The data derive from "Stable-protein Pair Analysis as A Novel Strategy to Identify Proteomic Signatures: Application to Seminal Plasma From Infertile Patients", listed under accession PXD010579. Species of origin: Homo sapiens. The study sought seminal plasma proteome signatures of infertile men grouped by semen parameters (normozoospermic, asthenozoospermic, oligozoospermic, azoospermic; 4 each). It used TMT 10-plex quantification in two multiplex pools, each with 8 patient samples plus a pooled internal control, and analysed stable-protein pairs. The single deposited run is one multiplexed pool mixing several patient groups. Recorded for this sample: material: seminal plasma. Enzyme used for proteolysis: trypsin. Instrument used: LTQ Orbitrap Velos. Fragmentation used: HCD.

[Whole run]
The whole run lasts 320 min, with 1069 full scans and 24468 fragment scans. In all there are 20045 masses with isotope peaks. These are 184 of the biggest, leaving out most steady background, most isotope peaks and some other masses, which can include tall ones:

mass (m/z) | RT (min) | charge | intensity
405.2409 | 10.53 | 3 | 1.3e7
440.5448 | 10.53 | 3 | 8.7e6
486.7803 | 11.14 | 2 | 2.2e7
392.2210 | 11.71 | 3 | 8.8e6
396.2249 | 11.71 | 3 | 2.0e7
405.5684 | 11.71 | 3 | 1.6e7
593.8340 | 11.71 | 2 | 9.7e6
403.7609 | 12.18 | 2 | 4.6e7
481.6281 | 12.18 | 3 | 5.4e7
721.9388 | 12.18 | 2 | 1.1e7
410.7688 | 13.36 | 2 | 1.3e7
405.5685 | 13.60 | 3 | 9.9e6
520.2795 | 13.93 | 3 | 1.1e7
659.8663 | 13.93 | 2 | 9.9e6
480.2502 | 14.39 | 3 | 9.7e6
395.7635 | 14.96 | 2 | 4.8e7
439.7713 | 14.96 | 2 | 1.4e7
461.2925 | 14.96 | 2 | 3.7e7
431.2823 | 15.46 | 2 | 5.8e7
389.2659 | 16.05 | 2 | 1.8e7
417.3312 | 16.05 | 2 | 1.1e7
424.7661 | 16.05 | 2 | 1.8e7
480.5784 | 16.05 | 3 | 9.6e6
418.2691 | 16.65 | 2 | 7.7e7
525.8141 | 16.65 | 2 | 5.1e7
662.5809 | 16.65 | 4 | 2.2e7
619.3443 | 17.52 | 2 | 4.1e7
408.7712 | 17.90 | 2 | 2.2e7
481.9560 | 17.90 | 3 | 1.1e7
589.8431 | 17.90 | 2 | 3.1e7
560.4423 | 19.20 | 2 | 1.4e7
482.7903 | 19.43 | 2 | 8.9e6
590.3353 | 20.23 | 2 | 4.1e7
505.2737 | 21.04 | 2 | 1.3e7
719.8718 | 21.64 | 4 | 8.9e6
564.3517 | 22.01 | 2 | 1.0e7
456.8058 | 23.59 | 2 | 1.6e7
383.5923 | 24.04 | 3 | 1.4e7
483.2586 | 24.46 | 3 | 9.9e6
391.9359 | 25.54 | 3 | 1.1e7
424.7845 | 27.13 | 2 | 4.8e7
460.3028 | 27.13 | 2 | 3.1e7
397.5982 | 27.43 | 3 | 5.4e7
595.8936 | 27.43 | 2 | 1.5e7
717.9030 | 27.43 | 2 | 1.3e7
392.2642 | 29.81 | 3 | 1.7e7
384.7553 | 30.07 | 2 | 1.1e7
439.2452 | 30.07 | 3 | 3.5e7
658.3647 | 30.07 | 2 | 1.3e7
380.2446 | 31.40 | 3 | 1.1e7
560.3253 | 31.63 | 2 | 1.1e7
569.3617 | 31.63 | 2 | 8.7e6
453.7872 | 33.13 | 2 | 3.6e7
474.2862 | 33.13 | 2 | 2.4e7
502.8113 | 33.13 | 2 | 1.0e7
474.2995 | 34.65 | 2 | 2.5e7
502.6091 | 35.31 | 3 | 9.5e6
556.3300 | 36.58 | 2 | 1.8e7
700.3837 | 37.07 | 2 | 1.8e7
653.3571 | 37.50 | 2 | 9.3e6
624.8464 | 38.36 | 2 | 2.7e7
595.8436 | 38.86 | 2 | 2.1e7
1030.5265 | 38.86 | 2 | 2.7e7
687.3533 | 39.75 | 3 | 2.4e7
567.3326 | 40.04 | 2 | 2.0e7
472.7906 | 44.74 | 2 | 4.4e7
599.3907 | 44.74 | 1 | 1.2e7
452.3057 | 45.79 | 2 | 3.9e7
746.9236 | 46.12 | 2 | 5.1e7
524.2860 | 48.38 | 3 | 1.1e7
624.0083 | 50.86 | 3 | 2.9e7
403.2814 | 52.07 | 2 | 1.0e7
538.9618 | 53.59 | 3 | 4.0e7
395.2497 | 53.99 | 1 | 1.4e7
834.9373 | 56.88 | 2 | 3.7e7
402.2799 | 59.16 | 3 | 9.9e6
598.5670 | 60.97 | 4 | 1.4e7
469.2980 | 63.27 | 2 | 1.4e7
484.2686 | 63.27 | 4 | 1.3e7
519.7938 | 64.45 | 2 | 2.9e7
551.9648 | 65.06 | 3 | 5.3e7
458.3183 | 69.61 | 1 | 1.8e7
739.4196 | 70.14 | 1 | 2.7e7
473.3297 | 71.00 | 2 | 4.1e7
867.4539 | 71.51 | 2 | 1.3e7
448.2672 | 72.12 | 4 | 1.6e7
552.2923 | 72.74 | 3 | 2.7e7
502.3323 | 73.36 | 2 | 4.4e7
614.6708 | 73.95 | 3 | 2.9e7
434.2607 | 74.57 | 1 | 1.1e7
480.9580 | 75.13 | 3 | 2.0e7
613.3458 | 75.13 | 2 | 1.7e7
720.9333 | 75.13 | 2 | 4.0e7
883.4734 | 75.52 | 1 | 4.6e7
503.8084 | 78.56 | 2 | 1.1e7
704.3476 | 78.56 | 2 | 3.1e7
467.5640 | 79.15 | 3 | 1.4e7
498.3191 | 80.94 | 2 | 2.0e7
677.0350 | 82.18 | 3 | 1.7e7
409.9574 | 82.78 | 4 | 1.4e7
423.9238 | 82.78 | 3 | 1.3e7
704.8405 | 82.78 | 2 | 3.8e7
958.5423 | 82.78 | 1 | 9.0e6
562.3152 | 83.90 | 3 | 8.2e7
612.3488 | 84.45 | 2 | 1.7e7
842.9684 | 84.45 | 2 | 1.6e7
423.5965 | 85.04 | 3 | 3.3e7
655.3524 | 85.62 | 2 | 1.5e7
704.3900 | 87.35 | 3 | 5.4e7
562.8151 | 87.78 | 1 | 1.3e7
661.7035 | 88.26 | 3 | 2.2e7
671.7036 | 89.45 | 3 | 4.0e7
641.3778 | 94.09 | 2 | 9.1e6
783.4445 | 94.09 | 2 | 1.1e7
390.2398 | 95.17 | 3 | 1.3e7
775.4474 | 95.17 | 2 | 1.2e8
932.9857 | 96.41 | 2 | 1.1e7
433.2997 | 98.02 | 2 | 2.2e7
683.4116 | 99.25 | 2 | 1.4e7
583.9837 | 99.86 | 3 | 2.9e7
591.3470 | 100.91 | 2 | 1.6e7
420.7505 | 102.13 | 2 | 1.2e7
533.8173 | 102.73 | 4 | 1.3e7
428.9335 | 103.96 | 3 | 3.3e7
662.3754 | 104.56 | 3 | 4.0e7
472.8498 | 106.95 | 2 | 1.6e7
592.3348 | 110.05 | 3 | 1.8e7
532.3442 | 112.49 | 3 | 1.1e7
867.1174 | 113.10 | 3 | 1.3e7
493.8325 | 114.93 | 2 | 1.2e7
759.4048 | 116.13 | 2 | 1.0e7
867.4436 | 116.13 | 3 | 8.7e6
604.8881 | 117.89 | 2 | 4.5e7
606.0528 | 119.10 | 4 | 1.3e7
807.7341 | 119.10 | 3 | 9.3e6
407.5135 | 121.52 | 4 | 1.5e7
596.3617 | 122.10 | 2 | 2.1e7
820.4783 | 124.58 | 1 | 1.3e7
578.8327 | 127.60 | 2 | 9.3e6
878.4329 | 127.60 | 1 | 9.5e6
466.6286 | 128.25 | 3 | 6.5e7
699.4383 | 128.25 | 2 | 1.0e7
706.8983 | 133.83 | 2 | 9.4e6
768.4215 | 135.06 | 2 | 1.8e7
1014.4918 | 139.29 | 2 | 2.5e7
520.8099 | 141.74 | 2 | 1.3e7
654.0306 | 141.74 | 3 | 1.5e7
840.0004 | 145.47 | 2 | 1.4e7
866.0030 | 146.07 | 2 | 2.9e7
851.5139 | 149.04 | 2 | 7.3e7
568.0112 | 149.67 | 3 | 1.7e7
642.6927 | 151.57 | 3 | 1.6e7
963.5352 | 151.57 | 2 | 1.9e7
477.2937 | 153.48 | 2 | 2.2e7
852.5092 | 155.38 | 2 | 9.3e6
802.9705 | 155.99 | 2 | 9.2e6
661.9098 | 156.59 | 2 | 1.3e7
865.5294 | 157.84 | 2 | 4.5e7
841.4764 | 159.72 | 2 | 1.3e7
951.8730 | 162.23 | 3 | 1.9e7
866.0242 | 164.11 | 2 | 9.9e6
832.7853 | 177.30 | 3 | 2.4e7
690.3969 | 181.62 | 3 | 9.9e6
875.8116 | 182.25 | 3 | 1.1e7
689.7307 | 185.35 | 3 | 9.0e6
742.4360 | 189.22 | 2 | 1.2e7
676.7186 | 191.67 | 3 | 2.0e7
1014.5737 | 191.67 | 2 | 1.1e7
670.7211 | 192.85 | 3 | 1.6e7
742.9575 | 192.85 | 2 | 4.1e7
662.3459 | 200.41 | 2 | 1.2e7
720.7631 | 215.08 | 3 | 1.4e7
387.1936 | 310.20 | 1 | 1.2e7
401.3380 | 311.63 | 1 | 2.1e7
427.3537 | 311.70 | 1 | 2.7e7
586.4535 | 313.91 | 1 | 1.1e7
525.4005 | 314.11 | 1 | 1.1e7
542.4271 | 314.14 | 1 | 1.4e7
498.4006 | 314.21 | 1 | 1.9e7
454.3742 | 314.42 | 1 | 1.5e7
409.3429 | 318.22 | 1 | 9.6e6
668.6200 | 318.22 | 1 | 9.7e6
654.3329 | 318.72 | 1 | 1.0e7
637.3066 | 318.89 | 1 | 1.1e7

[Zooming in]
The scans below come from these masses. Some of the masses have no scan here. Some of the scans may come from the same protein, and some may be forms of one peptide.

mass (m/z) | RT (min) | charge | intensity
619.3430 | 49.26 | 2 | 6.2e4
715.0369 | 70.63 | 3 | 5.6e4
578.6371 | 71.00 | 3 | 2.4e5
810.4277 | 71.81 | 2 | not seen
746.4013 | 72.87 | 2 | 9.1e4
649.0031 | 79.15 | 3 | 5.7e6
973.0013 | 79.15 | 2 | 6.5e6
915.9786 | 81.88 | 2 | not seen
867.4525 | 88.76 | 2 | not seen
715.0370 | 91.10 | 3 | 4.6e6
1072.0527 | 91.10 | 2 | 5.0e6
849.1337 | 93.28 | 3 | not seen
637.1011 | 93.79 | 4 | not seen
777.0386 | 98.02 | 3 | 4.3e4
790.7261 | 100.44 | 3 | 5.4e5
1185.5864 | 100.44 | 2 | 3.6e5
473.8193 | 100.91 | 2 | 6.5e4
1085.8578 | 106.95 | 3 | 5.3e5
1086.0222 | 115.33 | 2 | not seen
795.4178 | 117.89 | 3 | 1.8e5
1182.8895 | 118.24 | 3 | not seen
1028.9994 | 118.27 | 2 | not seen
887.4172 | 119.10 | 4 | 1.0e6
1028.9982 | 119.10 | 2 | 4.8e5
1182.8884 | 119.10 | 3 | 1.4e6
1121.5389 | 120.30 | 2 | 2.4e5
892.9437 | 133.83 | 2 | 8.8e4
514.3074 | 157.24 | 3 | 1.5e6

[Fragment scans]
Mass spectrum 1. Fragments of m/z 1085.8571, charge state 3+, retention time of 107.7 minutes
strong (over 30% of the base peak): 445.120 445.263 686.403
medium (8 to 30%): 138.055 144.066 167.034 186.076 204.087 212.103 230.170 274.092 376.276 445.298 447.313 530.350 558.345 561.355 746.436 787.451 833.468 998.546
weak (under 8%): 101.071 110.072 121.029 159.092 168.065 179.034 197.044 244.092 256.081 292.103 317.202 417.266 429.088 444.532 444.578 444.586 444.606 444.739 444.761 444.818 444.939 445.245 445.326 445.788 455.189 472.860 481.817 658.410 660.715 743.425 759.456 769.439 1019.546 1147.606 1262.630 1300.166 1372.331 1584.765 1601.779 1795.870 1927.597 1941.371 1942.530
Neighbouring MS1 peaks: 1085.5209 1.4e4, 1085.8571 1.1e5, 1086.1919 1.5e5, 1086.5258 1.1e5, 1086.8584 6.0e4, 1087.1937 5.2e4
Candidate peptides: {"(tmt)-SQIQTPNPNQDQWSGQNAK(tmt) + O-linked sugar of composition HexNAc1Hex1NeuAc1 (+656.228 Da) (site open)": "good"}
Protein: Semenogelin-2 (SEMG2, Q02383)
Peak assignments: {"101.071": "imm. Q", "138.055": "oxonium HexNAc fragment", "144.066": "oxonium HexNAc fragment", "159.092": "imm. W", "168.065": "oxonium HexNAc-2H2O", "186.076": "oxonium HexNAc-H2O", "204.087": "oxonium HexNAc", "212.103": "internal PN", "230.170": "whole tag", "244.092": "internal QD", "274.092": "oxonium NeuAc-H2O", "292.103": "oxonium NeuAc", "317.202": "b1", "376.276": "y1", "417.266": "a2", "445.263": "b2", "447.313": "y2", "455.189": "internal PNQD", "530.350": "a3", "558.345": "b3", "561.355": "y3", "658.410": "a4", "686.403": "b4", "746.436": "y5", "759.456": "a5", "769.439": "b5-H2O", "787.451": "b5", "833.468": "y6", "998.546": "b7", "1019.546": "y7", "1147.606": "y8", "1262.630": "y9", "1300.166": "Y0^2+", "1584.765": "y12-NH3", "1601.779": "y12", "1795.870": "y14-NH3"}

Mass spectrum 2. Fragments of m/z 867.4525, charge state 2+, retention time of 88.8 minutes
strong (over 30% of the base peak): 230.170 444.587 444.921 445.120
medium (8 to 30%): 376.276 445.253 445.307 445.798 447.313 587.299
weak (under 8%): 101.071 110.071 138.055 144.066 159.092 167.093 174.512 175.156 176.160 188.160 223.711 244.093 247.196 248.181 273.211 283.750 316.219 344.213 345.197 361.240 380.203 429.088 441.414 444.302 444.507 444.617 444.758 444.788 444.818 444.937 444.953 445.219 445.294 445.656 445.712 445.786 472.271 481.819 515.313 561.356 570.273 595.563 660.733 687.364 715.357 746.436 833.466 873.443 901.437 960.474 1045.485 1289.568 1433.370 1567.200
Candidate peptides: {"(tmt)-NQDQWSGQNAK(tmt)": "firm"}
Protein: Semenogelin-2 (SEMG2, Q02383)
Peak assignments: {"101.071": "imm. Q", "159.092": "imm. W", "230.170": "whole tag", "316.219": "a1", "344.213": "b1", "376.276": "y1", "447.313": "y2", "472.271": "b2", "561.356": "y3", "570.273": "b3-NH3", "587.299": "b3", "687.364": "a4", "715.357": "b4", "746.436": "y5", "833.466": "y6", "873.443": "a5", "901.437": "b5", "1045.485": "b7"}

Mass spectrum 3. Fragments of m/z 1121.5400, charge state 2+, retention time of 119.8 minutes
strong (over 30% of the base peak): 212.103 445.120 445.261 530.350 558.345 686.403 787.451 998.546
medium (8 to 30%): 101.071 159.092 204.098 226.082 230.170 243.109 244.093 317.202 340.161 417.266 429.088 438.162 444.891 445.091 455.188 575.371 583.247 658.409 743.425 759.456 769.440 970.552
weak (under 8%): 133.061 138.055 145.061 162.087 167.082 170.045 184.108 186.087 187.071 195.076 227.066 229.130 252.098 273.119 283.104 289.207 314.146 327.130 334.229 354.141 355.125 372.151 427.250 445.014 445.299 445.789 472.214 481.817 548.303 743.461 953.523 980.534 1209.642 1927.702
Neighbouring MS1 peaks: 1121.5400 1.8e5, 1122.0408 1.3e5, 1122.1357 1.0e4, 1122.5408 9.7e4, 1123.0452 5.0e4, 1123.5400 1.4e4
Candidate peptides: {"(tmt)-SQIQTPNPNQDQWSGQNA": "good"}
Protein: Semenogelin-2 (SEMG2, Q02383)
Peak assignments: {"101.071": "imm. Q", "145.061": "internal SG", "159.092": "imm. W", "184.108": "internal PN-CO", "186.087": "y2-H2O", "187.071": "y2-NH3", "204.098": "y2", "212.103": "internal PN", "230.170": "whole tag", "243.109": "internal NQ", "244.093": "internal QD", "273.119": "internal SGQ", "289.207": "a1", "314.146": "y3-H2O", "317.202": "b1", "340.161": "internal PNQ", "372.151": "y4-NH3", "417.266": "a2", "427.250": "b2-H2O", "445.261": "b2", "455.188": "internal PNQD", "530.350": "a3", "558.345": "b3", "583.247": "internal PNQDQ", "658.409": "a4", "686.403": "b4", "759.456": "a5", "769.440": "b5-H2O", "787.451": "b5", "970.552": "a7", "980.534": "b7-H2O", "998.546": "b7", "1209.642": "b9"}

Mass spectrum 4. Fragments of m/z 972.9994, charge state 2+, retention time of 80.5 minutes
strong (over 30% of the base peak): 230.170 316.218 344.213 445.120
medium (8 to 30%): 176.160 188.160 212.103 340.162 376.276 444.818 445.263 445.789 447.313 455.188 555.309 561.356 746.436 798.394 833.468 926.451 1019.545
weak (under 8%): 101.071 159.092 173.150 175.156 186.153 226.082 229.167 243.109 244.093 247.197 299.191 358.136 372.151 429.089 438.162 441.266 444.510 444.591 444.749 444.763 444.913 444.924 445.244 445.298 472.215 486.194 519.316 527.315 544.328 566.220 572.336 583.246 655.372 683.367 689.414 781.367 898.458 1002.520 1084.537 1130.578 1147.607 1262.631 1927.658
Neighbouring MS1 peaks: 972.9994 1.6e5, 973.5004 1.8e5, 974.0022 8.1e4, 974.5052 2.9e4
Compared with scan 2, the neutral mass is about 211.09 Da heavier. The peaks in common include scan 2's b1, y1, y2, y3, y5 and y6. Moved by the same mass: that scan's b2 to 683.367 (b4 here), b3 to 798.394 (b5 here), b4 to 926.451 (b6 here).
Candidate peptides: {"(tmt)-NPNQDQWSGQNAK(tmt)": "firm"}
Protein: Semenogelin-2 (SEMG2, Q02383)
Peak assignments: {"101.071": "imm. Q", "159.092": "imm. W", "212.103": "internal PN", "230.170": "whole tag", "243.109": "internal NQ", "244.093": "internal QD", "316.218": "a1", "340.162": "internal PNQ", "344.213": "b1", "358.136": "internal NQD", "372.151": "internal QDQ", "376.276": "y1", "441.266": "b2", "447.313": "y2", "455.188": "internal PNQD", "486.194": "internal NQDQ", "527.315": "a3", "544.328": "y3-NH3", "555.309": "b3", "561.356": "y3", "583.246": "internal PNQDQ", "655.372": "a4", "683.367": "b4", "689.414": "y4", "746.436": "y5", "781.367": "b5-NH3", "798.394": "b5", "833.468": "y6", "898.458": "a6", "926.451": "b6", "1002.520": "y7-NH3", "1019.545": "y7", "1130.578": "y8-NH3", "1147.607": "y8", "1262.631": "y9"}

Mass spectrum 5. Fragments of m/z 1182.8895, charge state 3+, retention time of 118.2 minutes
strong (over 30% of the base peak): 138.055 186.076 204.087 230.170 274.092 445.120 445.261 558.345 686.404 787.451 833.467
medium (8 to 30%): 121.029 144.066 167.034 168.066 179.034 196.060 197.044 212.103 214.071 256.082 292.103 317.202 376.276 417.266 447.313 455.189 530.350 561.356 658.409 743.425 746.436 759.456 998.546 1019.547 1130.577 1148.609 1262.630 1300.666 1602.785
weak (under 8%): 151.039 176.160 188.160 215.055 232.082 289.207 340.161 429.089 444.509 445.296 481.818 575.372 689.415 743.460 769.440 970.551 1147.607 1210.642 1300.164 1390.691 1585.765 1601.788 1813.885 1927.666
Candidate peptides: {"(tmt)-SQIQTPNPNQDQWSGQNAK(tmt) plus O-linked sugar of composition HexNAc1Hex1NeuAc2 (+947.323 Da), site not determined": "good"}
Protein: Semenogelin-2 (SEMG2, Q02383)
Peak assignments: {"138.055": "oxonium HexNAc fragment", "144.066": "oxonium HexNAc fragment", "168.066": "oxonium HexNAc-2H2O", "186.076": "oxonium HexNAc-H2O", "204.087": "oxonium HexNAc", "212.103": "internal PN", "230.170": "whole tag", "274.092": "oxonium NeuAc-H2O", "289.207": "a1", "292.103": "oxonium NeuAc", "317.202": "b1", "340.161": "internal PNQ", "376.276": "y1", "417.266": "a2", "445.261": "b2", "447.313": "y2", "455.189": "internal PNQD", "530.350": "a3", "558.345": "b3", "561.356": "y3", "658.409": "a4", "686.404": "b4", "689.415": "y4", "746.436": "y5", "759.456": "a5", "769.440": "b5-H2O", "787.451": "b5", "833.467": "y6", "970.551": "a7", "998.546": "b7", "1019.547": "y7", "1130.577": "y8-NH3", "1147.607": "y8", "1148.609": "y8 M+1", "1262.630": "y9", "1300.164": "Y0^2+", "1300.666": "Y0^2+ M+1", "1390.691": "y10", "1601.788": "y12", "1602.785": "y12 M+1"}

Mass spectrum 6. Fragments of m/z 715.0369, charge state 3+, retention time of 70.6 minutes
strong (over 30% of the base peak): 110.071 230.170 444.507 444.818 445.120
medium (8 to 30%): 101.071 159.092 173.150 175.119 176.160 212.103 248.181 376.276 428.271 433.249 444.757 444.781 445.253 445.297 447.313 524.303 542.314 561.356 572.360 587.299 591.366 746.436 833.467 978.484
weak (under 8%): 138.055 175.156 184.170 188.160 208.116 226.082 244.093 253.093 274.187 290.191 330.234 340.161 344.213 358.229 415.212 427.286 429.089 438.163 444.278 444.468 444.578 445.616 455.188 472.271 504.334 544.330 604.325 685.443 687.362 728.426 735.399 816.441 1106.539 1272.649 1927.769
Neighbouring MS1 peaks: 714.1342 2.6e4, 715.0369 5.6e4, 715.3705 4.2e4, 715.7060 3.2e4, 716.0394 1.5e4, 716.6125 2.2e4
Against scan 4, this peptide measures about 198.10 Da heavier. The peaks in common include that scan's y1, y2, y3, y5 and y6. Shifted by that mass: that scan's b1 to 542.314 (b3 here).
Candidate peptides: {"(tmt)-TPNPNQDQWSGQNAK(tmt)": "firm"}
Protein: Semenogelin-2 (SEMG2, Q02383)
Peak assignments: {"101.071": "imm. Q", "159.092": "imm. W", "230.170": "whole tag", "340.161": "internal PNQ", "376.276": "y1", "428.271": "b2", "447.313": "y2", "455.188": "internal PNQD", "524.303": "b3-H2O", "542.314": "b3", "544.330": "y3-NH3", "561.356": "y3", "735.399": "b5-H2O", "746.436": "y5", "816.441": "y6-NH3", "833.467": "y6", "978.484": "b7-H2O", "1106.539": "b8-H2O"}

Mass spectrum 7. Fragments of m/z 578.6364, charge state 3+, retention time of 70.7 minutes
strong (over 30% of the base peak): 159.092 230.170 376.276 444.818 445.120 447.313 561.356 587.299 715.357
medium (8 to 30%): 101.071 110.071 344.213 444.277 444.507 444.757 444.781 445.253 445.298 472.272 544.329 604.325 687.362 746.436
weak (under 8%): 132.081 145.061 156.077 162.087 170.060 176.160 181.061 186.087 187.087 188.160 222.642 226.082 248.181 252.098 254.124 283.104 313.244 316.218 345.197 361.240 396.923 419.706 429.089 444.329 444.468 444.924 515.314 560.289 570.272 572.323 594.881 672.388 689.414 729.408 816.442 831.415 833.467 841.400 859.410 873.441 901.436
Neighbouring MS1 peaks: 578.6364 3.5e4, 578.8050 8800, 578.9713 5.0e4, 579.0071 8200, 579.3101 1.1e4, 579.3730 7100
Same neutral mass as scan 2, at another charge, but 18 min earlier. The peaks in common include scan 2's b3, b4, b5, y1, y2, y3, y5 and y6.
Candidate peptides: {"(tmt)-NQDQWSGQNAK(tmt)": "firm"}
Protein: Semenogelin-2 (SEMG2, Q02383)
Peak assignments: {"101.071": "imm. Q", "145.061": "internal SG", "159.092": "imm. W", "186.087": "internal GQ", "230.170": "whole tag", "316.218": "a1", "344.213": "b1", "376.276": "y1", "444.277": "a2", "447.313": "y2", "472.272": "b2", "544.329": "y3-NH3", "561.356": "y3", "570.272": "b3-NH3", "587.299": "b3", "672.388": "y4-NH3", "687.362": "a4", "689.414": "y4", "715.357": "b4", "729.408": "y5-NH3", "746.436": "y5", "816.442": "y6-NH3", "833.467": "y6", "873.441": "a5", "901.436": "b5"}

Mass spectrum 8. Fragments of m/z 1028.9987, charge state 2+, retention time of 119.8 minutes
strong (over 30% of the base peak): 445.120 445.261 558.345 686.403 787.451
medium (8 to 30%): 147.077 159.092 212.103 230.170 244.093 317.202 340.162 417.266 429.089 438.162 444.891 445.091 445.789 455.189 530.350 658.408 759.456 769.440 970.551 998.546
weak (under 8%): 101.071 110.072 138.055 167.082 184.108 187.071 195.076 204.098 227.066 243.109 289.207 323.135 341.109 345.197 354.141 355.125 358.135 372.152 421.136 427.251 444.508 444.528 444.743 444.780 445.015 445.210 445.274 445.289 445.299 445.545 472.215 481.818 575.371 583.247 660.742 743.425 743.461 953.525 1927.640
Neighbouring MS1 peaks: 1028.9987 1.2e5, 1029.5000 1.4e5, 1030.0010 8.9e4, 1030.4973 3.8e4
Relative to scan 3, the neutral mass is about 185.08 Da lighter. Shared peaks include that scan's b1, b2, b3, b4, b5 and b7.
Candidate peptides: {"(tmt)-SQIQTPNPNQDQWSGQ": "firm"}
Protein: Semenogelin-2 (SEMG2, Q02383)
Peak assignments: {"101.071": "imm. Q", "147.077": "y1", "159.092": "imm. W", "184.108": "internal PN-CO", "187.071": "y2-NH3", "204.098": "y2", "212.103": "internal PN", "230.170": "whole tag", "243.109": "internal NQ", "244.093": "internal QD", "289.207": "a1", "317.202": "b1", "340.162": "internal PNQ", "358.135": "internal NQD", "372.152": "internal QDQ", "417.266": "a2", "427.251": "b2-H2O", "445.261": "b2", "455.189": "internal PNQD", "530.350": "a3", "558.345": "b3", "583.247": "internal PNQDQ", "658.408": "a4", "686.403": "b4", "759.456": "a5", "769.440": "b5-H2O", "787.451": "b5", "970.551": "a7", "998.546": "b7"}

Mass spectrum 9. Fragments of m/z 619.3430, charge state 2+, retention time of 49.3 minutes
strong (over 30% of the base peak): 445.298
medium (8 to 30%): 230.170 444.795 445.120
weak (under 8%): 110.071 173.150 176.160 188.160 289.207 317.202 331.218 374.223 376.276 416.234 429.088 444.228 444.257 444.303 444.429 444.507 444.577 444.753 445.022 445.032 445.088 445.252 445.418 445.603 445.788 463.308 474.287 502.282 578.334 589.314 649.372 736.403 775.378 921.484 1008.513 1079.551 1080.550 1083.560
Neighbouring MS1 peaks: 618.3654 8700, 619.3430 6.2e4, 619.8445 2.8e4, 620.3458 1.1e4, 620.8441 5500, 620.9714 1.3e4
Candidate peptides: {"(tmt)-SGQSADSK(tmt)": "firm"}
Protein: Semenogelin-2 (SEMG2, Q02383)
Peak assignments: {"230.170": "whole tag", "289.207": "a1", "317.202": "b1", "374.223": "b2", "376.276": "y1", "445.298": "y2-H2O", "463.308": "y2", "474.287": "a3", "502.282": "b3", "578.334": "y3", "589.314": "b4", "649.372": "y4", "736.403": "y5", "775.378": "b6", "921.484": "y7"}

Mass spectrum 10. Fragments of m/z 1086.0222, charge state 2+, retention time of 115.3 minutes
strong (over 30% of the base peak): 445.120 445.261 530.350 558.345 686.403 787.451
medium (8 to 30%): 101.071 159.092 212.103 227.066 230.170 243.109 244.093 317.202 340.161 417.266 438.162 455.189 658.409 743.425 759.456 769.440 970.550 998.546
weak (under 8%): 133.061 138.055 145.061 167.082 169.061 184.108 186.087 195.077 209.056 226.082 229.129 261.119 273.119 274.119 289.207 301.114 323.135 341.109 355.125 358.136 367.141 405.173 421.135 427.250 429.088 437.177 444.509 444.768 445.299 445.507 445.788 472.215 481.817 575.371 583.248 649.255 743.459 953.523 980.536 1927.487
Relative to scan 3, the neutral mass is about 71.04 Da lighter. Recurring here: scan 3's b1, b2, b3, b4, b5 and b7. Moved by the same mass: scan 3's y2 to 133.061 (y1 here).
Candidate peptides: {"(tmt)-SQIQTPNPNQDQWSGQN": "firm"}
Protein: Semenogelin-2 (SEMG2, Q02383)
Peak assignments: {"101.071": "imm. Q", "133.061": "y1", "145.061": "internal SG", "159.092": "imm. W", "184.108": "internal PN-CO", "186.087": "internal GQ", "212.103": "internal PN", "230.170": "whole tag", "243.109": "y2-H2O", "244.093": "y2-NH3", "261.119": "y2", "273.119": "internal SGQ", "274.119": "internal WS", "289.207": "a1", "301.114": "y3-NH3", "317.202": "b1", "340.161": "internal PNQ", "358.136": "internal NQD", "405.173": "y4", "417.266": "a2", "427.250": "b2-H2O", "445.261": "b2", "455.189": "internal PNQD", "530.350": "a3", "558.345": "b3", "583.248": "internal PNQDQ", "658.409": "a4", "686.403": "b4", "759.456": "a5", "769.440": "b5-H2O", "787.451": "b5", "970.550": "a7", "980.536": "b7-H2O", "998.546": "b7"}

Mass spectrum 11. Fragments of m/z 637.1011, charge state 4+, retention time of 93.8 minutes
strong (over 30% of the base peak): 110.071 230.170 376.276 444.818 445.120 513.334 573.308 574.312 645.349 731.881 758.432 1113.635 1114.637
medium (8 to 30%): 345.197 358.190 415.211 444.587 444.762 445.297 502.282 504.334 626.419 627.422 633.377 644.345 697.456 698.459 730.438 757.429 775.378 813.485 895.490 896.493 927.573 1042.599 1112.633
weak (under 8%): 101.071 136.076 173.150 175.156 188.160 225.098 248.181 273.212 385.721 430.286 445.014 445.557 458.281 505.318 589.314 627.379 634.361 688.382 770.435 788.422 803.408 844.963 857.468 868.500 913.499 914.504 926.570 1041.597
Compared with scan 9, this peptide measures about 1307.70 Da heavier. Recurring here: that scan's b3, b4, b6 and y1.
Candidate peptides: {"(tmt)-SGQSADSK(tmt)QDLLSHEQK(tmt)": "firm"}
Protein: Semenogelin-2 (SEMG2, Q02383)
Peak assignments: {"101.071": "imm. Q", "110.071": "imm. H", "230.170": "whole tag", "376.276": "y1", "385.721": "y4^2+", "502.282": "b3", "504.334": "y2", "589.314": "b4", "633.377": "y3", "688.382": "internal DSK(tmt)Q", "731.881": "b10^2+", "770.435": "y4", "775.378": "b6", "788.422": "b11^2+", "844.963": "b12^2+", "857.468": "y5"}

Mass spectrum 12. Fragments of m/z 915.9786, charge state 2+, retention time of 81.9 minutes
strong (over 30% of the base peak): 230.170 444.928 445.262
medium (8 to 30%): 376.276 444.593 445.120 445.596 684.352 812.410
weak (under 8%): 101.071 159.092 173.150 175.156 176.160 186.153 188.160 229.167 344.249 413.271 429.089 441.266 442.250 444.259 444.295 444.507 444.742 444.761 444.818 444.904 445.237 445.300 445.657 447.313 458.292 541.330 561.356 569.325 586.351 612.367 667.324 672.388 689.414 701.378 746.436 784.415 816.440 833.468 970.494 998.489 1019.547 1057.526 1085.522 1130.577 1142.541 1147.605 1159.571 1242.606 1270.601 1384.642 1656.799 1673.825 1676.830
Relative to scan 2, the neutral mass is about 97.05 Da heavier. Shared peaks include scan 2's y1, y2, y3, y5 and y6. Shifted by that mass: that scan's b1 to 441.266 (b2 here), b2 to 569.325 (b3 here), b3 to 684.352 (b4 here), b4 to 812.410 (b5 here), b5 to 998.489 (b6 here).
Candidate peptides: {"(tmt)-PNQDQWSGQNAK(tmt)": "firm"}
Protein: Semenogelin-2 (SEMG2, Q02383)
Peak assignments: {"101.071": "imm. Q", "159.092": "imm. W", "230.170": "whole tag", "376.276": "y1", "413.271": "a2", "441.266": "b2", "447.313": "y2", "541.330": "a3", "561.356": "y3", "569.325": "b3", "667.324": "b4-NH3", "672.388": "y4-NH3", "684.352": "b4", "689.414": "y4", "746.436": "y5", "784.415": "a5", "812.410": "b5", "816.440": "y6-NH3", "833.468": "y6", "970.494": "a6", "998.489": "b6", "1019.547": "y7", "1057.526": "a7", "1085.522": "b7", "1130.577": "y8-NH3", "1142.541": "b8", "1147.605": "y8", "1242.606": "a9", "1270.601": "b9", "1384.642": "b10"}

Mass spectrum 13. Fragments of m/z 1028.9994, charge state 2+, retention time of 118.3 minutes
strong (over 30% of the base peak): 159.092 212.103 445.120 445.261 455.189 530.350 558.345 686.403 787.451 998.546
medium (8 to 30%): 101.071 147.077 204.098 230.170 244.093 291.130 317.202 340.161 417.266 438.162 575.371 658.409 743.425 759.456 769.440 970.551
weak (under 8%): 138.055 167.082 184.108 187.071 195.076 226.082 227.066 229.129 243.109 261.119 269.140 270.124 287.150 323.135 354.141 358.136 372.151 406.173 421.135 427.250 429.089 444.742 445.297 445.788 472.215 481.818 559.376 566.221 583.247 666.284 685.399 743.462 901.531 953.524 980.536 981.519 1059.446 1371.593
The same precursor as scan 8, but 2 min earlier. Shared peaks include that scan's b1, b2, b3, b4, b5, b7, y1 and y2.
Candidate peptides: {"(tmt)-SQIQTPNPNQDQWSGQ": "firm"}
Protein: Semenogelin-2 (SEMG2, Q02383)
Peak assignments: {"101.071": "imm. Q", "147.077": "y1", "159.092": "imm. W", "184.108": "internal PN-CO", "187.071": "y2-NH3", "204.098": "y2", "212.103": "internal PN", "230.170": "whole tag", "243.109": "internal NQ", "244.093": "internal QD", "291.130": "y3", "317.202": "b1", "340.161": "internal PNQ", "358.136": "internal NQD", "372.151": "internal QDQ", "417.266": "a2", "427.250": "b2-H2O", "445.261": "b2", "455.189": "internal PNQD", "530.350": "a3", "558.345": "b3", "583.247": "internal PNQDQ", "658.409": "a4", "666.284": "internal PNPNQD", "686.403": "b4", "759.456": "a5", "769.440": "b5-H2O", "787.451": "b5", "970.551": "a7", "980.536": "b7-H2O", "981.519": "b7-NH3", "998.546": "b7", "1059.446": "y9", "1371.593": "y12"}

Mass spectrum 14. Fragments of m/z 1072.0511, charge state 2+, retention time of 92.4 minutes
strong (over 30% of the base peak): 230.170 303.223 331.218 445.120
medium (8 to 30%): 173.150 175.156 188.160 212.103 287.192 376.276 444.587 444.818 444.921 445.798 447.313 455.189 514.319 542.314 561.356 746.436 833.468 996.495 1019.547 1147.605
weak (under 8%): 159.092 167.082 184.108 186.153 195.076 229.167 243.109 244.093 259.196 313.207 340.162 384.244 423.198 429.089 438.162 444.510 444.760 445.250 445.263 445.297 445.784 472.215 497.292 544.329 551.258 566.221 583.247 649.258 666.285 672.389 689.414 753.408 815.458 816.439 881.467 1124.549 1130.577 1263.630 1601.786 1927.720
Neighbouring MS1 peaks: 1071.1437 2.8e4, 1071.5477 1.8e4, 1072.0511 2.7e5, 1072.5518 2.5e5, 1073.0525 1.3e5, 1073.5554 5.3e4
Same neutral mass as scan 6, in a different charge state, but 22 min later. Shared peaks include scan 6's b3, y1, y2, y3, y5 and y6.
Candidate peptides: {"(tmt)-TPNPNQDQWSGQNAK(tmt)": "firm"}
Protein: Semenogelin-2 (SEMG2, Q02383)
Peak assignments: {"159.092": "imm. W", "184.108": "internal PN-CO", "212.103": "internal PN", "230.170": "whole tag", "243.109": "internal NQ", "244.093": "internal QD", "303.223": "a1", "331.218": "b1", "340.162": "internal PNQ", "376.276": "y1", "423.198": "internal PNPN", "447.313": "y2", "455.189": "internal PNQD", "514.319": "a3", "542.314": "b3", "544.329": "y3-NH3", "551.258": "internal PNPNQ", "561.356": "y3", "583.247": "internal PNQDQ", "666.285": "internal PNPNQD", "672.389": "y4-NH3", "689.414": "y4", "746.436": "y5", "753.408": "b5", "815.458": "y6-H2O", "816.439": "y6-NH3", "833.468": "y6", "881.467": "b6", "996.495": "b7", "1019.547": "y7", "1124.549": "b8", "1130.577": "y8-NH3", "1147.605": "y8", "1601.786": "y12"}

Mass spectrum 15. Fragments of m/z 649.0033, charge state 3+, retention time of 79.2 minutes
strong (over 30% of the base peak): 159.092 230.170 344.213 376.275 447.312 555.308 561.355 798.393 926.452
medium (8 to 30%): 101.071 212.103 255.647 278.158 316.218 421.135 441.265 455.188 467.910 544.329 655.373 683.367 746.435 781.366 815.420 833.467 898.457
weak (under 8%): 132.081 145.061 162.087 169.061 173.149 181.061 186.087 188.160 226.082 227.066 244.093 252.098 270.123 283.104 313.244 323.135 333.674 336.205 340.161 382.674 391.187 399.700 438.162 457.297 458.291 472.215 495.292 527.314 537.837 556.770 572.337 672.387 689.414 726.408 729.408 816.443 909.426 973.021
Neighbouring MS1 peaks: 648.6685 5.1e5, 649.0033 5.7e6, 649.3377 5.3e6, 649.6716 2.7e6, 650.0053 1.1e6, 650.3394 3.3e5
Same neutral mass as scan 4, in a different charge state. The peaks in common include scan 4's b5, b6, y1, y2, y3, y4, y5 and y6.
Candidate peptides: {"(tmt)-NPNQDQWSGQNAK(tmt)": "firm"}
Protein: Semenogelin-2 (SEMG2, Q02383)
Peak assignments: {"101.071": "imm. Q", "145.061": "internal SG", "159.092": "imm. W", "186.087": "internal GQ", "212.103": "internal PN", "230.170": "whole tag", "244.093": "internal QD", "316.218": "a1", "340.161": "internal PNQ", "344.213": "b1", "376.275": "y1", "441.265": "b2", "447.312": "y2", "455.188": "internal PNQD", "527.314": "a3", "544.329": "y3-NH3", "555.308": "b3", "561.355": "y3", "655.373": "a4", "672.387": "y4-NH3", "683.367": "b4", "689.414": "y4", "729.408": "y5-NH3", "746.435": "y5", "781.366": "b5-NH3", "798.393": "b5", "816.443": "y6-NH3", "833.467": "y6", "898.457": "a6", "909.426": "b6-NH3", "926.452": "b6"}

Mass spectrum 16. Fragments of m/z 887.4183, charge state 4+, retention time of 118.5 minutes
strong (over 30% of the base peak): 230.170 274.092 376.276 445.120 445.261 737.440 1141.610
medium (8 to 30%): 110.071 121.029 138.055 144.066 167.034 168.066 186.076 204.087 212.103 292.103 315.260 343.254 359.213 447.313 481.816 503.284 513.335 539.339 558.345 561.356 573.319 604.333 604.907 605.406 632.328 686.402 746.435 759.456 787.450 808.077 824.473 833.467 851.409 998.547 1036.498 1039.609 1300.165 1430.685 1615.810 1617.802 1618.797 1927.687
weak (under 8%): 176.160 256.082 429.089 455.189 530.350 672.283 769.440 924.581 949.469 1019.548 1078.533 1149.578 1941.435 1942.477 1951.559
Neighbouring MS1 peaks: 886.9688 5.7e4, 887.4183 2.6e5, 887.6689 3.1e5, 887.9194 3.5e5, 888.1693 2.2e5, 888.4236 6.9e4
Candidate peptides: {"(tmt)-SQIQTPNPNQDQWSGQNAK(tmt) and O-linked sugar of composition HexNAc1Hex1NeuAc2 (+947.323 Da), position not fixed by the fragments": "good"}
Protein: Semenogelin-2 (SEMG2, Q02383)
Peak assignments: {"138.055": "oxonium HexNAc fragment", "144.066": "oxonium HexNAc fragment", "168.066": "oxonium HexNAc-2H2O", "186.076": "oxonium HexNAc-H2O", "204.087": "oxonium HexNAc", "230.170": "whole tag", "274.092": "oxonium NeuAc-H2O", "292.103": "oxonium NeuAc", "376.276": "y1", "445.261": "b2", "447.313": "y2", "455.189": "internal PNQD", "530.350": "a3", "558.345": "b3", "561.356": "y3", "686.402": "b4", "746.435": "y5", "759.456": "a5", "769.440": "b5-H2O", "787.450": "b5", "833.467": "y6", "998.547": "b7", "1019.548": "y7", "1300.165": "Y0^2+"}

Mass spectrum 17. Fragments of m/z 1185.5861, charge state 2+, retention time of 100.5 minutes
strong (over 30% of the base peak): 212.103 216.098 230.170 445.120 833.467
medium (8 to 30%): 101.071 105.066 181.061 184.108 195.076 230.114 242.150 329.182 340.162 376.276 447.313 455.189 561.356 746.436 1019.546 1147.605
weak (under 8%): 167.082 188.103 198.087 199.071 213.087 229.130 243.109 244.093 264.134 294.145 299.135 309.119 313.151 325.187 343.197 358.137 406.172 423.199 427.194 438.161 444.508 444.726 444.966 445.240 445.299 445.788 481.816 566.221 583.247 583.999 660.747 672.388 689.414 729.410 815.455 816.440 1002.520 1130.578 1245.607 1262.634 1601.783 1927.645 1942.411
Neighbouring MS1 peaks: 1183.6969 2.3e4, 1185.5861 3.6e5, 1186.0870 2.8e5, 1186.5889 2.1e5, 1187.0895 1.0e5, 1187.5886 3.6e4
Compared with scan 6, this peptide measures about 227.07 Da heavier. Recurring here: that scan's y1, y2, y3, y5 and y6.
Candidate peptides: {"SQIQTPNPNQDQWSGQNAK(tmt)": "firm"}
Protein: Semenogelin-2 (SEMG2, Q02383)
Peak assignments: {"101.071": "imm. Q", "184.108": "internal PN-CO", "188.103": "a2", "198.087": "b2-H2O", "199.071": "b2-NH3", "212.103": "internal PN", "216.098": "b2", "230.114": "internal QT", "230.170": "whole tag", "242.150": "internal QI", "243.109": "internal NQ", "244.093": "internal QD", "313.151": "internal TPN", "325.187": "internal IQT-H2O", "329.182": "b3", "340.162": "internal PNQ", "343.197": "internal IQT", "358.137": "internal NQD", "376.276": "y1", "423.199": "internal PNPN", "447.313": "y2", "455.189": "internal PNQD", "561.356": "y3", "583.247": "internal PNQDQ", "672.388": "y4-NH3", "689.414": "y4", "729.410": "y5-NH3", "746.436": "y5", "815.455": "y6-H2O", "816.440": "y6-NH3", "833.467": "y6", "1002.520": "y7-NH3", "1019.546": "y7", "1130.578": "y8-NH3", "1147.605": "y8", "1245.607": "y9-NH3", "1262.634": "y9", "1601.783": "y12"}

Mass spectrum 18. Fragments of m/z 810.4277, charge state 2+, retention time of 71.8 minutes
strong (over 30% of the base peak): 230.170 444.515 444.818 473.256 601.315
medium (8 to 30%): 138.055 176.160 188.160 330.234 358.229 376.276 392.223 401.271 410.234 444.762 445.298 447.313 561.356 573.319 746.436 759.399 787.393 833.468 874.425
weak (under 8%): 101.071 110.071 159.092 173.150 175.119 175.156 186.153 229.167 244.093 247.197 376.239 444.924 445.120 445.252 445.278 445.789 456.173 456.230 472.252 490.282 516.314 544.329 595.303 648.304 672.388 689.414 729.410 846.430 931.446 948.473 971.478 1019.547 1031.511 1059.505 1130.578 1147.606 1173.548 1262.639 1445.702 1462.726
Against scan 7, this peptide measures about 114.05 Da lighter. The peaks in common include scan 7's y1, y2, y3, y4, y5 and y6. Shifted by that mass: scan 7's b2 to 358.229 (b1 here), b3 to 473.256 (b2 here), b4 to 601.315 (b3 here), b5 to 787.393 (b4 here).
Candidate peptides: {"(tmt)-QDQWSGQNAK(tmt)": "firm"}
Protein: Semenogelin-2 (SEMG2, Q02383)
Peak assignments: {"101.071": "imm. Q", "159.092": "imm. W", "230.170": "whole tag", "244.093": "internal DQ", "330.234": "a1", "358.229": "b1", "376.276": "y1", "447.313": "y2", "456.230": "b2-NH3", "473.256": "b2", "544.329": "y3-NH3", "561.356": "y3", "573.319": "a3", "601.315": "b3", "672.388": "y4-NH3", "689.414": "y4", "729.410": "y5-NH3", "746.436": "y5", "759.399": "a4", "787.393": "b4", "833.468": "y6", "846.430": "a5", "874.425": "b5", "931.446": "b6", "1019.547": "y7", "1031.511": "a7", "1059.505": "b7", "1130.578": "y8-NH3", "1147.606": "y8", "1173.548": "b8", "1262.639": "y9"}

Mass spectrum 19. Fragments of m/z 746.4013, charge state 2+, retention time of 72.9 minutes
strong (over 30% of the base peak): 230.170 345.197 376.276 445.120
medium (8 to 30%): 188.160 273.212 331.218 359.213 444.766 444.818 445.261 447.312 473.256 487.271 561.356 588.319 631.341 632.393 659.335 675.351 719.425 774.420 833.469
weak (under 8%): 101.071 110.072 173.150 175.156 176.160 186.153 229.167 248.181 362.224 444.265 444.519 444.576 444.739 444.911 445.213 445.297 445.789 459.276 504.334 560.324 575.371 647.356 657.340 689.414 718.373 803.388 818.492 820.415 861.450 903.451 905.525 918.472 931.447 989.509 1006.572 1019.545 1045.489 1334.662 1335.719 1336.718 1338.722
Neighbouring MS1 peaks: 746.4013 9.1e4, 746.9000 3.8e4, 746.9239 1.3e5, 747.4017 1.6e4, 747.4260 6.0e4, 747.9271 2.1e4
Relative to scan 18, this peptide measures about 128.05 Da lighter. Recurring here: that scan's y1, y2, y3, y4, y6 and y7. Moved by the same mass: scan 18's b2 to 345.197 (b1 here), b3 to 473.256 (b2 here), b4 to 659.335 (b3 here), b6 to 803.388 (b5 here), b7 to 931.447 (b6 here).
Candidate peptides: {"(tmt)-DQWSGQNAK(tmt)": "firm"}
Protein: Semenogelin-2 (SEMG2, Q02383)
Peak assignments: {"101.071": "imm. Q", "230.170": "whole tag", "345.197": "b1", "376.276": "y1", "445.261": "a2", "447.312": "y2", "473.256": "b2", "561.356": "y3", "631.341": "a3", "659.335": "b3", "689.414": "y4", "803.388": "b5", "833.469": "y6", "903.451": "a6", "931.447": "b6", "1019.545": "y7", "1045.489": "b7"}

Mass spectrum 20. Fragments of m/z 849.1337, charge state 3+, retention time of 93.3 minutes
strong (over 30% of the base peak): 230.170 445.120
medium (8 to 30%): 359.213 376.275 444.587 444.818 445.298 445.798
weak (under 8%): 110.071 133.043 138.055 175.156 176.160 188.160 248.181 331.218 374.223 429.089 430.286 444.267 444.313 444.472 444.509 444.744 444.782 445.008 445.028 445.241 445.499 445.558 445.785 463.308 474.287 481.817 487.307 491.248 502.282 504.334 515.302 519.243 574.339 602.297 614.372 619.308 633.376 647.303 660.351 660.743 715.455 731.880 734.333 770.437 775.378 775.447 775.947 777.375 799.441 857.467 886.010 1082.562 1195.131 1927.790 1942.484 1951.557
The same neutral mass as scan 11, at another charge. Shared peaks include that scan's b3, b6, b10^2+, y1, y2, y3, y4 and y5.
Candidate peptides: {"(tmt)-SGQSADSK(tmt)QDLLSHEQK(tmt)": "good"}
Protein: Semenogelin-2 (SEMG2, Q02383)
Peak assignments: {"110.071": "imm. H", "230.170": "whole tag", "374.223": "b2", "376.275": "y1", "474.287": "a3", "487.307": "y2-NH3", "502.282": "b3", "504.334": "y2", "633.376": "y3", "660.351": "b5", "731.880": "b10^2+", "770.437": "y4", "775.378": "b6", "857.467": "y5", "886.010": "y11^2+"}

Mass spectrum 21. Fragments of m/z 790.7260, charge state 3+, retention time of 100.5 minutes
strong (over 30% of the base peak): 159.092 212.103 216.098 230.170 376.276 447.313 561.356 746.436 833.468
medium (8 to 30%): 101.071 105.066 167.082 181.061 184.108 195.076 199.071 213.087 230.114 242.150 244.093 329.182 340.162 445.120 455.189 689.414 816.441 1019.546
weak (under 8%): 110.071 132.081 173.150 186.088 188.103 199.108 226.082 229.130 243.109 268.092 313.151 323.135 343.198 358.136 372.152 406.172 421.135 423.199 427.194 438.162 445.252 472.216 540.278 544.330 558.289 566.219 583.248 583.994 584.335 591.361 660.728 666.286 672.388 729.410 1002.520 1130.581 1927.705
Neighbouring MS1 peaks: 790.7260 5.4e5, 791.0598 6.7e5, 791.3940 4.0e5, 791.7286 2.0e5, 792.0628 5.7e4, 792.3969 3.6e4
Same neutral mass as scan 17, at another charge and at about the same time. The peaks in common include that scan's b3, y1, y2, y3, y4, y5, y6 and y7.
Candidate peptides: {"SQIQTPNPNQDQWSGQNAK(tmt)": "firm"}
Protein: Semenogelin-2 (SEMG2, Q02383)
Peak assignments: {"101.071": "imm. Q", "159.092": "imm. W", "184.108": "internal PN-CO", "186.088": "internal GQ", "188.103": "a2", "199.071": "b2-NH3", "199.108": "internal TP", "212.103": "internal PN", "216.098": "b2", "230.114": "internal QT", "230.170": "whole tag", "242.150": "internal QI", "243.109": "internal NQ", "244.093": "internal QD", "313.151": "internal TPN", "329.182": "b3", "340.162": "internal PNQ", "343.198": "internal IQT", "358.136": "internal NQD", "372.152": "internal QDQ", "376.276": "y1", "423.199": "internal PNPN", "447.313": "y2", "455.189": "internal PNQD", "540.278": "b5-H2O", "544.330": "y3-NH3", "558.289": "b5", "561.356": "y3", "583.248": "internal PNQDQ", "666.286": "internal PNPNQD", "672.388": "y4-NH3", "689.414": "y4", "729.410": "y5-NH3", "746.436": "y5", "816.441": "y6-NH3", "833.468": "y6", "1002.520": "y7-NH3", "1019.546": "y7", "1130.581": "y8-NH3"}

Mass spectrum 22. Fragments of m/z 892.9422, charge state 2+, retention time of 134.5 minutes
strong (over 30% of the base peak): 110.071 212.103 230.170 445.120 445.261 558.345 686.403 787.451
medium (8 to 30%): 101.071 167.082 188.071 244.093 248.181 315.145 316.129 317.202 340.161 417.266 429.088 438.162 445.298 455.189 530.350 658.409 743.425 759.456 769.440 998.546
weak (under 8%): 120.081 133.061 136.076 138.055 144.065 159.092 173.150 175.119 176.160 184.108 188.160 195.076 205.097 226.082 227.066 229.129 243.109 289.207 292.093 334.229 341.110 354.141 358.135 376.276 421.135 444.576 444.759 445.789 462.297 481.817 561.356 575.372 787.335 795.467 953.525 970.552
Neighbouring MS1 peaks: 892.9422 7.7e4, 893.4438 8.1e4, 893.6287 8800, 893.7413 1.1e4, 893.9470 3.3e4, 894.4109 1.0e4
Against scan 8, this peptide measures about 272.11 Da lighter. Shared peaks include that scan's b1, b2, b3, b4, b5 and b7.
Candidate peptides: {"(tmt)-SQIQTPNPNQDQW": "firm"}
Protein: Semenogelin-2 (SEMG2, Q02383)
Peak assignments: {"101.071": "imm. Q", "159.092": "imm. W", "205.097": "y1", "230.170": "whole tag", "289.207": "a1", "315.145": "y2-H2O", "316.129": "y2-NH3", "317.202": "b1", "340.161": "internal PNQ", "358.135": "internal NQD", "417.266": "a2", "445.261": "b2", "455.189": "internal PNQD", "530.350": "a3", "558.345": "b3", "658.409": "a4", "686.403": "b4", "759.456": "a5", "769.440": "b5-H2O", "787.335": "y6", "787.451": "b5", "970.552": "a7", "998.546": "b7"}

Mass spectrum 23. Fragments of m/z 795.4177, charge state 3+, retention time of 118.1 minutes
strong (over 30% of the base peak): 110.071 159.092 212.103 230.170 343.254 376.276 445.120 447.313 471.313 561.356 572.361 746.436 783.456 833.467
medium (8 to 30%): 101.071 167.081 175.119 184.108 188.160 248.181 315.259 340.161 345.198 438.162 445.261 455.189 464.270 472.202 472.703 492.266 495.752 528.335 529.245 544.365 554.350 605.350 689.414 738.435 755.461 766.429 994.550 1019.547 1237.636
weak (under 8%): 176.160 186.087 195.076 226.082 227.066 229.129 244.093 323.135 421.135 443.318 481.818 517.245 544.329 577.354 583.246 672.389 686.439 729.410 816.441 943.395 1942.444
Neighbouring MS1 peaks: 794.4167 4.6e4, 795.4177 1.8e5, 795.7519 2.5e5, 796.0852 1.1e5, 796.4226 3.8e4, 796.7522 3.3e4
Compared with scan 17, the neutral mass is about 14.07 Da heavier. The peaks in common include scan 17's y1, y2, y3, y4, y5, y6 and y7. Shifted by that mass: that scan's b3 to 343.254 (b1 here).
Candidate peptides: {"(tmt)-IQTPNPNQDQWSGQNAK(tmt)": "firm"}
Protein: Semenogelin-2 (SEMG2, Q02383)
Peak assignments: {"101.071": "imm. Q", "159.092": "imm. W", "184.108": "internal PN-CO", "186.087": "internal GQ", "212.103": "internal PN", "230.170": "whole tag", "244.093": "internal QD", "315.259": "a1", "340.161": "internal PNQ", "343.254": "b1", "376.276": "y1", "443.318": "a2", "447.313": "y2", "455.189": "internal PNQD", "471.313": "b2", "544.329": "y3-NH3", "544.365": "a3", "554.350": "b3-H2O", "561.356": "y3", "572.361": "b3", "583.246": "internal PNQDQ", "672.389": "y4-NH3", "689.414": "y4", "729.410": "y5-NH3", "746.436": "y5", "755.461": "a5", "766.429": "b5-NH3", "783.456": "b5", "816.441": "y6-NH3", "833.467": "y6", "994.550": "b7", "1019.547": "y7", "1237.636": "b9"}

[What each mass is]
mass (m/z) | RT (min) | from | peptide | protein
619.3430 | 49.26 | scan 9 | (tmt)-SGQSADSK(tmt) | SEMG2
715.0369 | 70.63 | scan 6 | (tmt)-TPNPNQDQWSGQNAK(tmt) | SEMG2
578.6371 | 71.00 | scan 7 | (tmt)-NQDQWSGQNAK(tmt) | SEMG2
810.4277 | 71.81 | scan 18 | (tmt)-QDQWSGQNAK(tmt) | SEMG2
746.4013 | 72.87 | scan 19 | (tmt)-DQWSGQNAK(tmt) | SEMG2
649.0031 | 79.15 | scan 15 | (tmt)-NPNQDQWSGQNAK(tmt) | SEMG2
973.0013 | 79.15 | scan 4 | (tmt)-NPNQDQWSGQNAK(tmt) | SEMG2
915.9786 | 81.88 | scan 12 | (tmt)-PNQDQWSGQNAK(tmt) | SEMG2
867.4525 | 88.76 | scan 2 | (tmt)-NQDQWSGQNAK(tmt) | SEMG2
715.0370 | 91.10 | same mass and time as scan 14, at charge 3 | (tmt)-TPNPNQDQWSGQNAK(tmt) | SEMG2
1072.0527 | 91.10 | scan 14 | (tmt)-TPNPNQDQWSGQNAK(tmt) | SEMG2
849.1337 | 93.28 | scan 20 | (tmt)-SGQSADSK(tmt)QDLLSHEQK(tmt) | SEMG2
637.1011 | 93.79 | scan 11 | (tmt)-SGQSADSK(tmt)QDLLSHEQK(tmt) | SEMG2
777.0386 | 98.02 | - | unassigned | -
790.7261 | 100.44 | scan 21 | SQIQTPNPNQDQWSGQNAK(tmt) | SEMG2
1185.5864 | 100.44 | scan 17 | SQIQTPNPNQDQWSGQNAK(tmt) | SEMG2
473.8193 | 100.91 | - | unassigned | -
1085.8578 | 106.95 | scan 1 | (tmt)-SQIQTPNPNQDQWSGQNAK(tmt), carrying O-linked sugar of composition HexNAc1Hex1NeuAc1 (+656.228 Da) at an undetermined site | SEMG2
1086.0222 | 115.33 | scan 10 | (tmt)-SQIQTPNPNQDQWSGQN | SEMG2
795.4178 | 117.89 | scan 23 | (tmt)-IQTPNPNQDQWSGQNAK(tmt) | SEMG2
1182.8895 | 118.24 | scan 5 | (tmt)-SQIQTPNPNQDQWSGQNAK(tmt) and O-linked sugar of composition HexNAc1Hex1NeuAc2 (+947.323 Da), position not fixed by the fragments | SEMG2
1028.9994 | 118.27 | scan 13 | (tmt)-SQIQTPNPNQDQWSGQ | SEMG2
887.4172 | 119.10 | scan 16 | (tmt)-SQIQTPNPNQDQWSGQNAK(tmt) + O-linked sugar of composition HexNAc1Hex1NeuAc2 (+947.323 Da) (site open) | SEMG2
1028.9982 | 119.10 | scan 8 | (tmt)-SQIQTPNPNQDQWSGQ | SEMG2
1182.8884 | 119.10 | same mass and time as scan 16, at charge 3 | (tmt)-SQIQTPNPNQDQWSGQNAK(tmt) with O-linked sugar of composition HexNAc1Hex1NeuAc2 (+947.323 Da) (unlocalised) | SEMG2
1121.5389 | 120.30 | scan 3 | (tmt)-SQIQTPNPNQDQWSGQNA | SEMG2
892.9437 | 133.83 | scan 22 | (tmt)-SQIQTPNPNQDQW | SEMG2
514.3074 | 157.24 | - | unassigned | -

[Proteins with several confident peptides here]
- Scans 1, 2, 3, 4, 5, 6, 7, 8, 9, 10, 11, 12, 13, 14, 15, 16, 17, 18, 19, 20, 21, 22 and 23: 14 peptides of Semenogelin-2 (SEMG2, Q02383). These scans cover residues 506-524 and 527-543 of its 582 residues.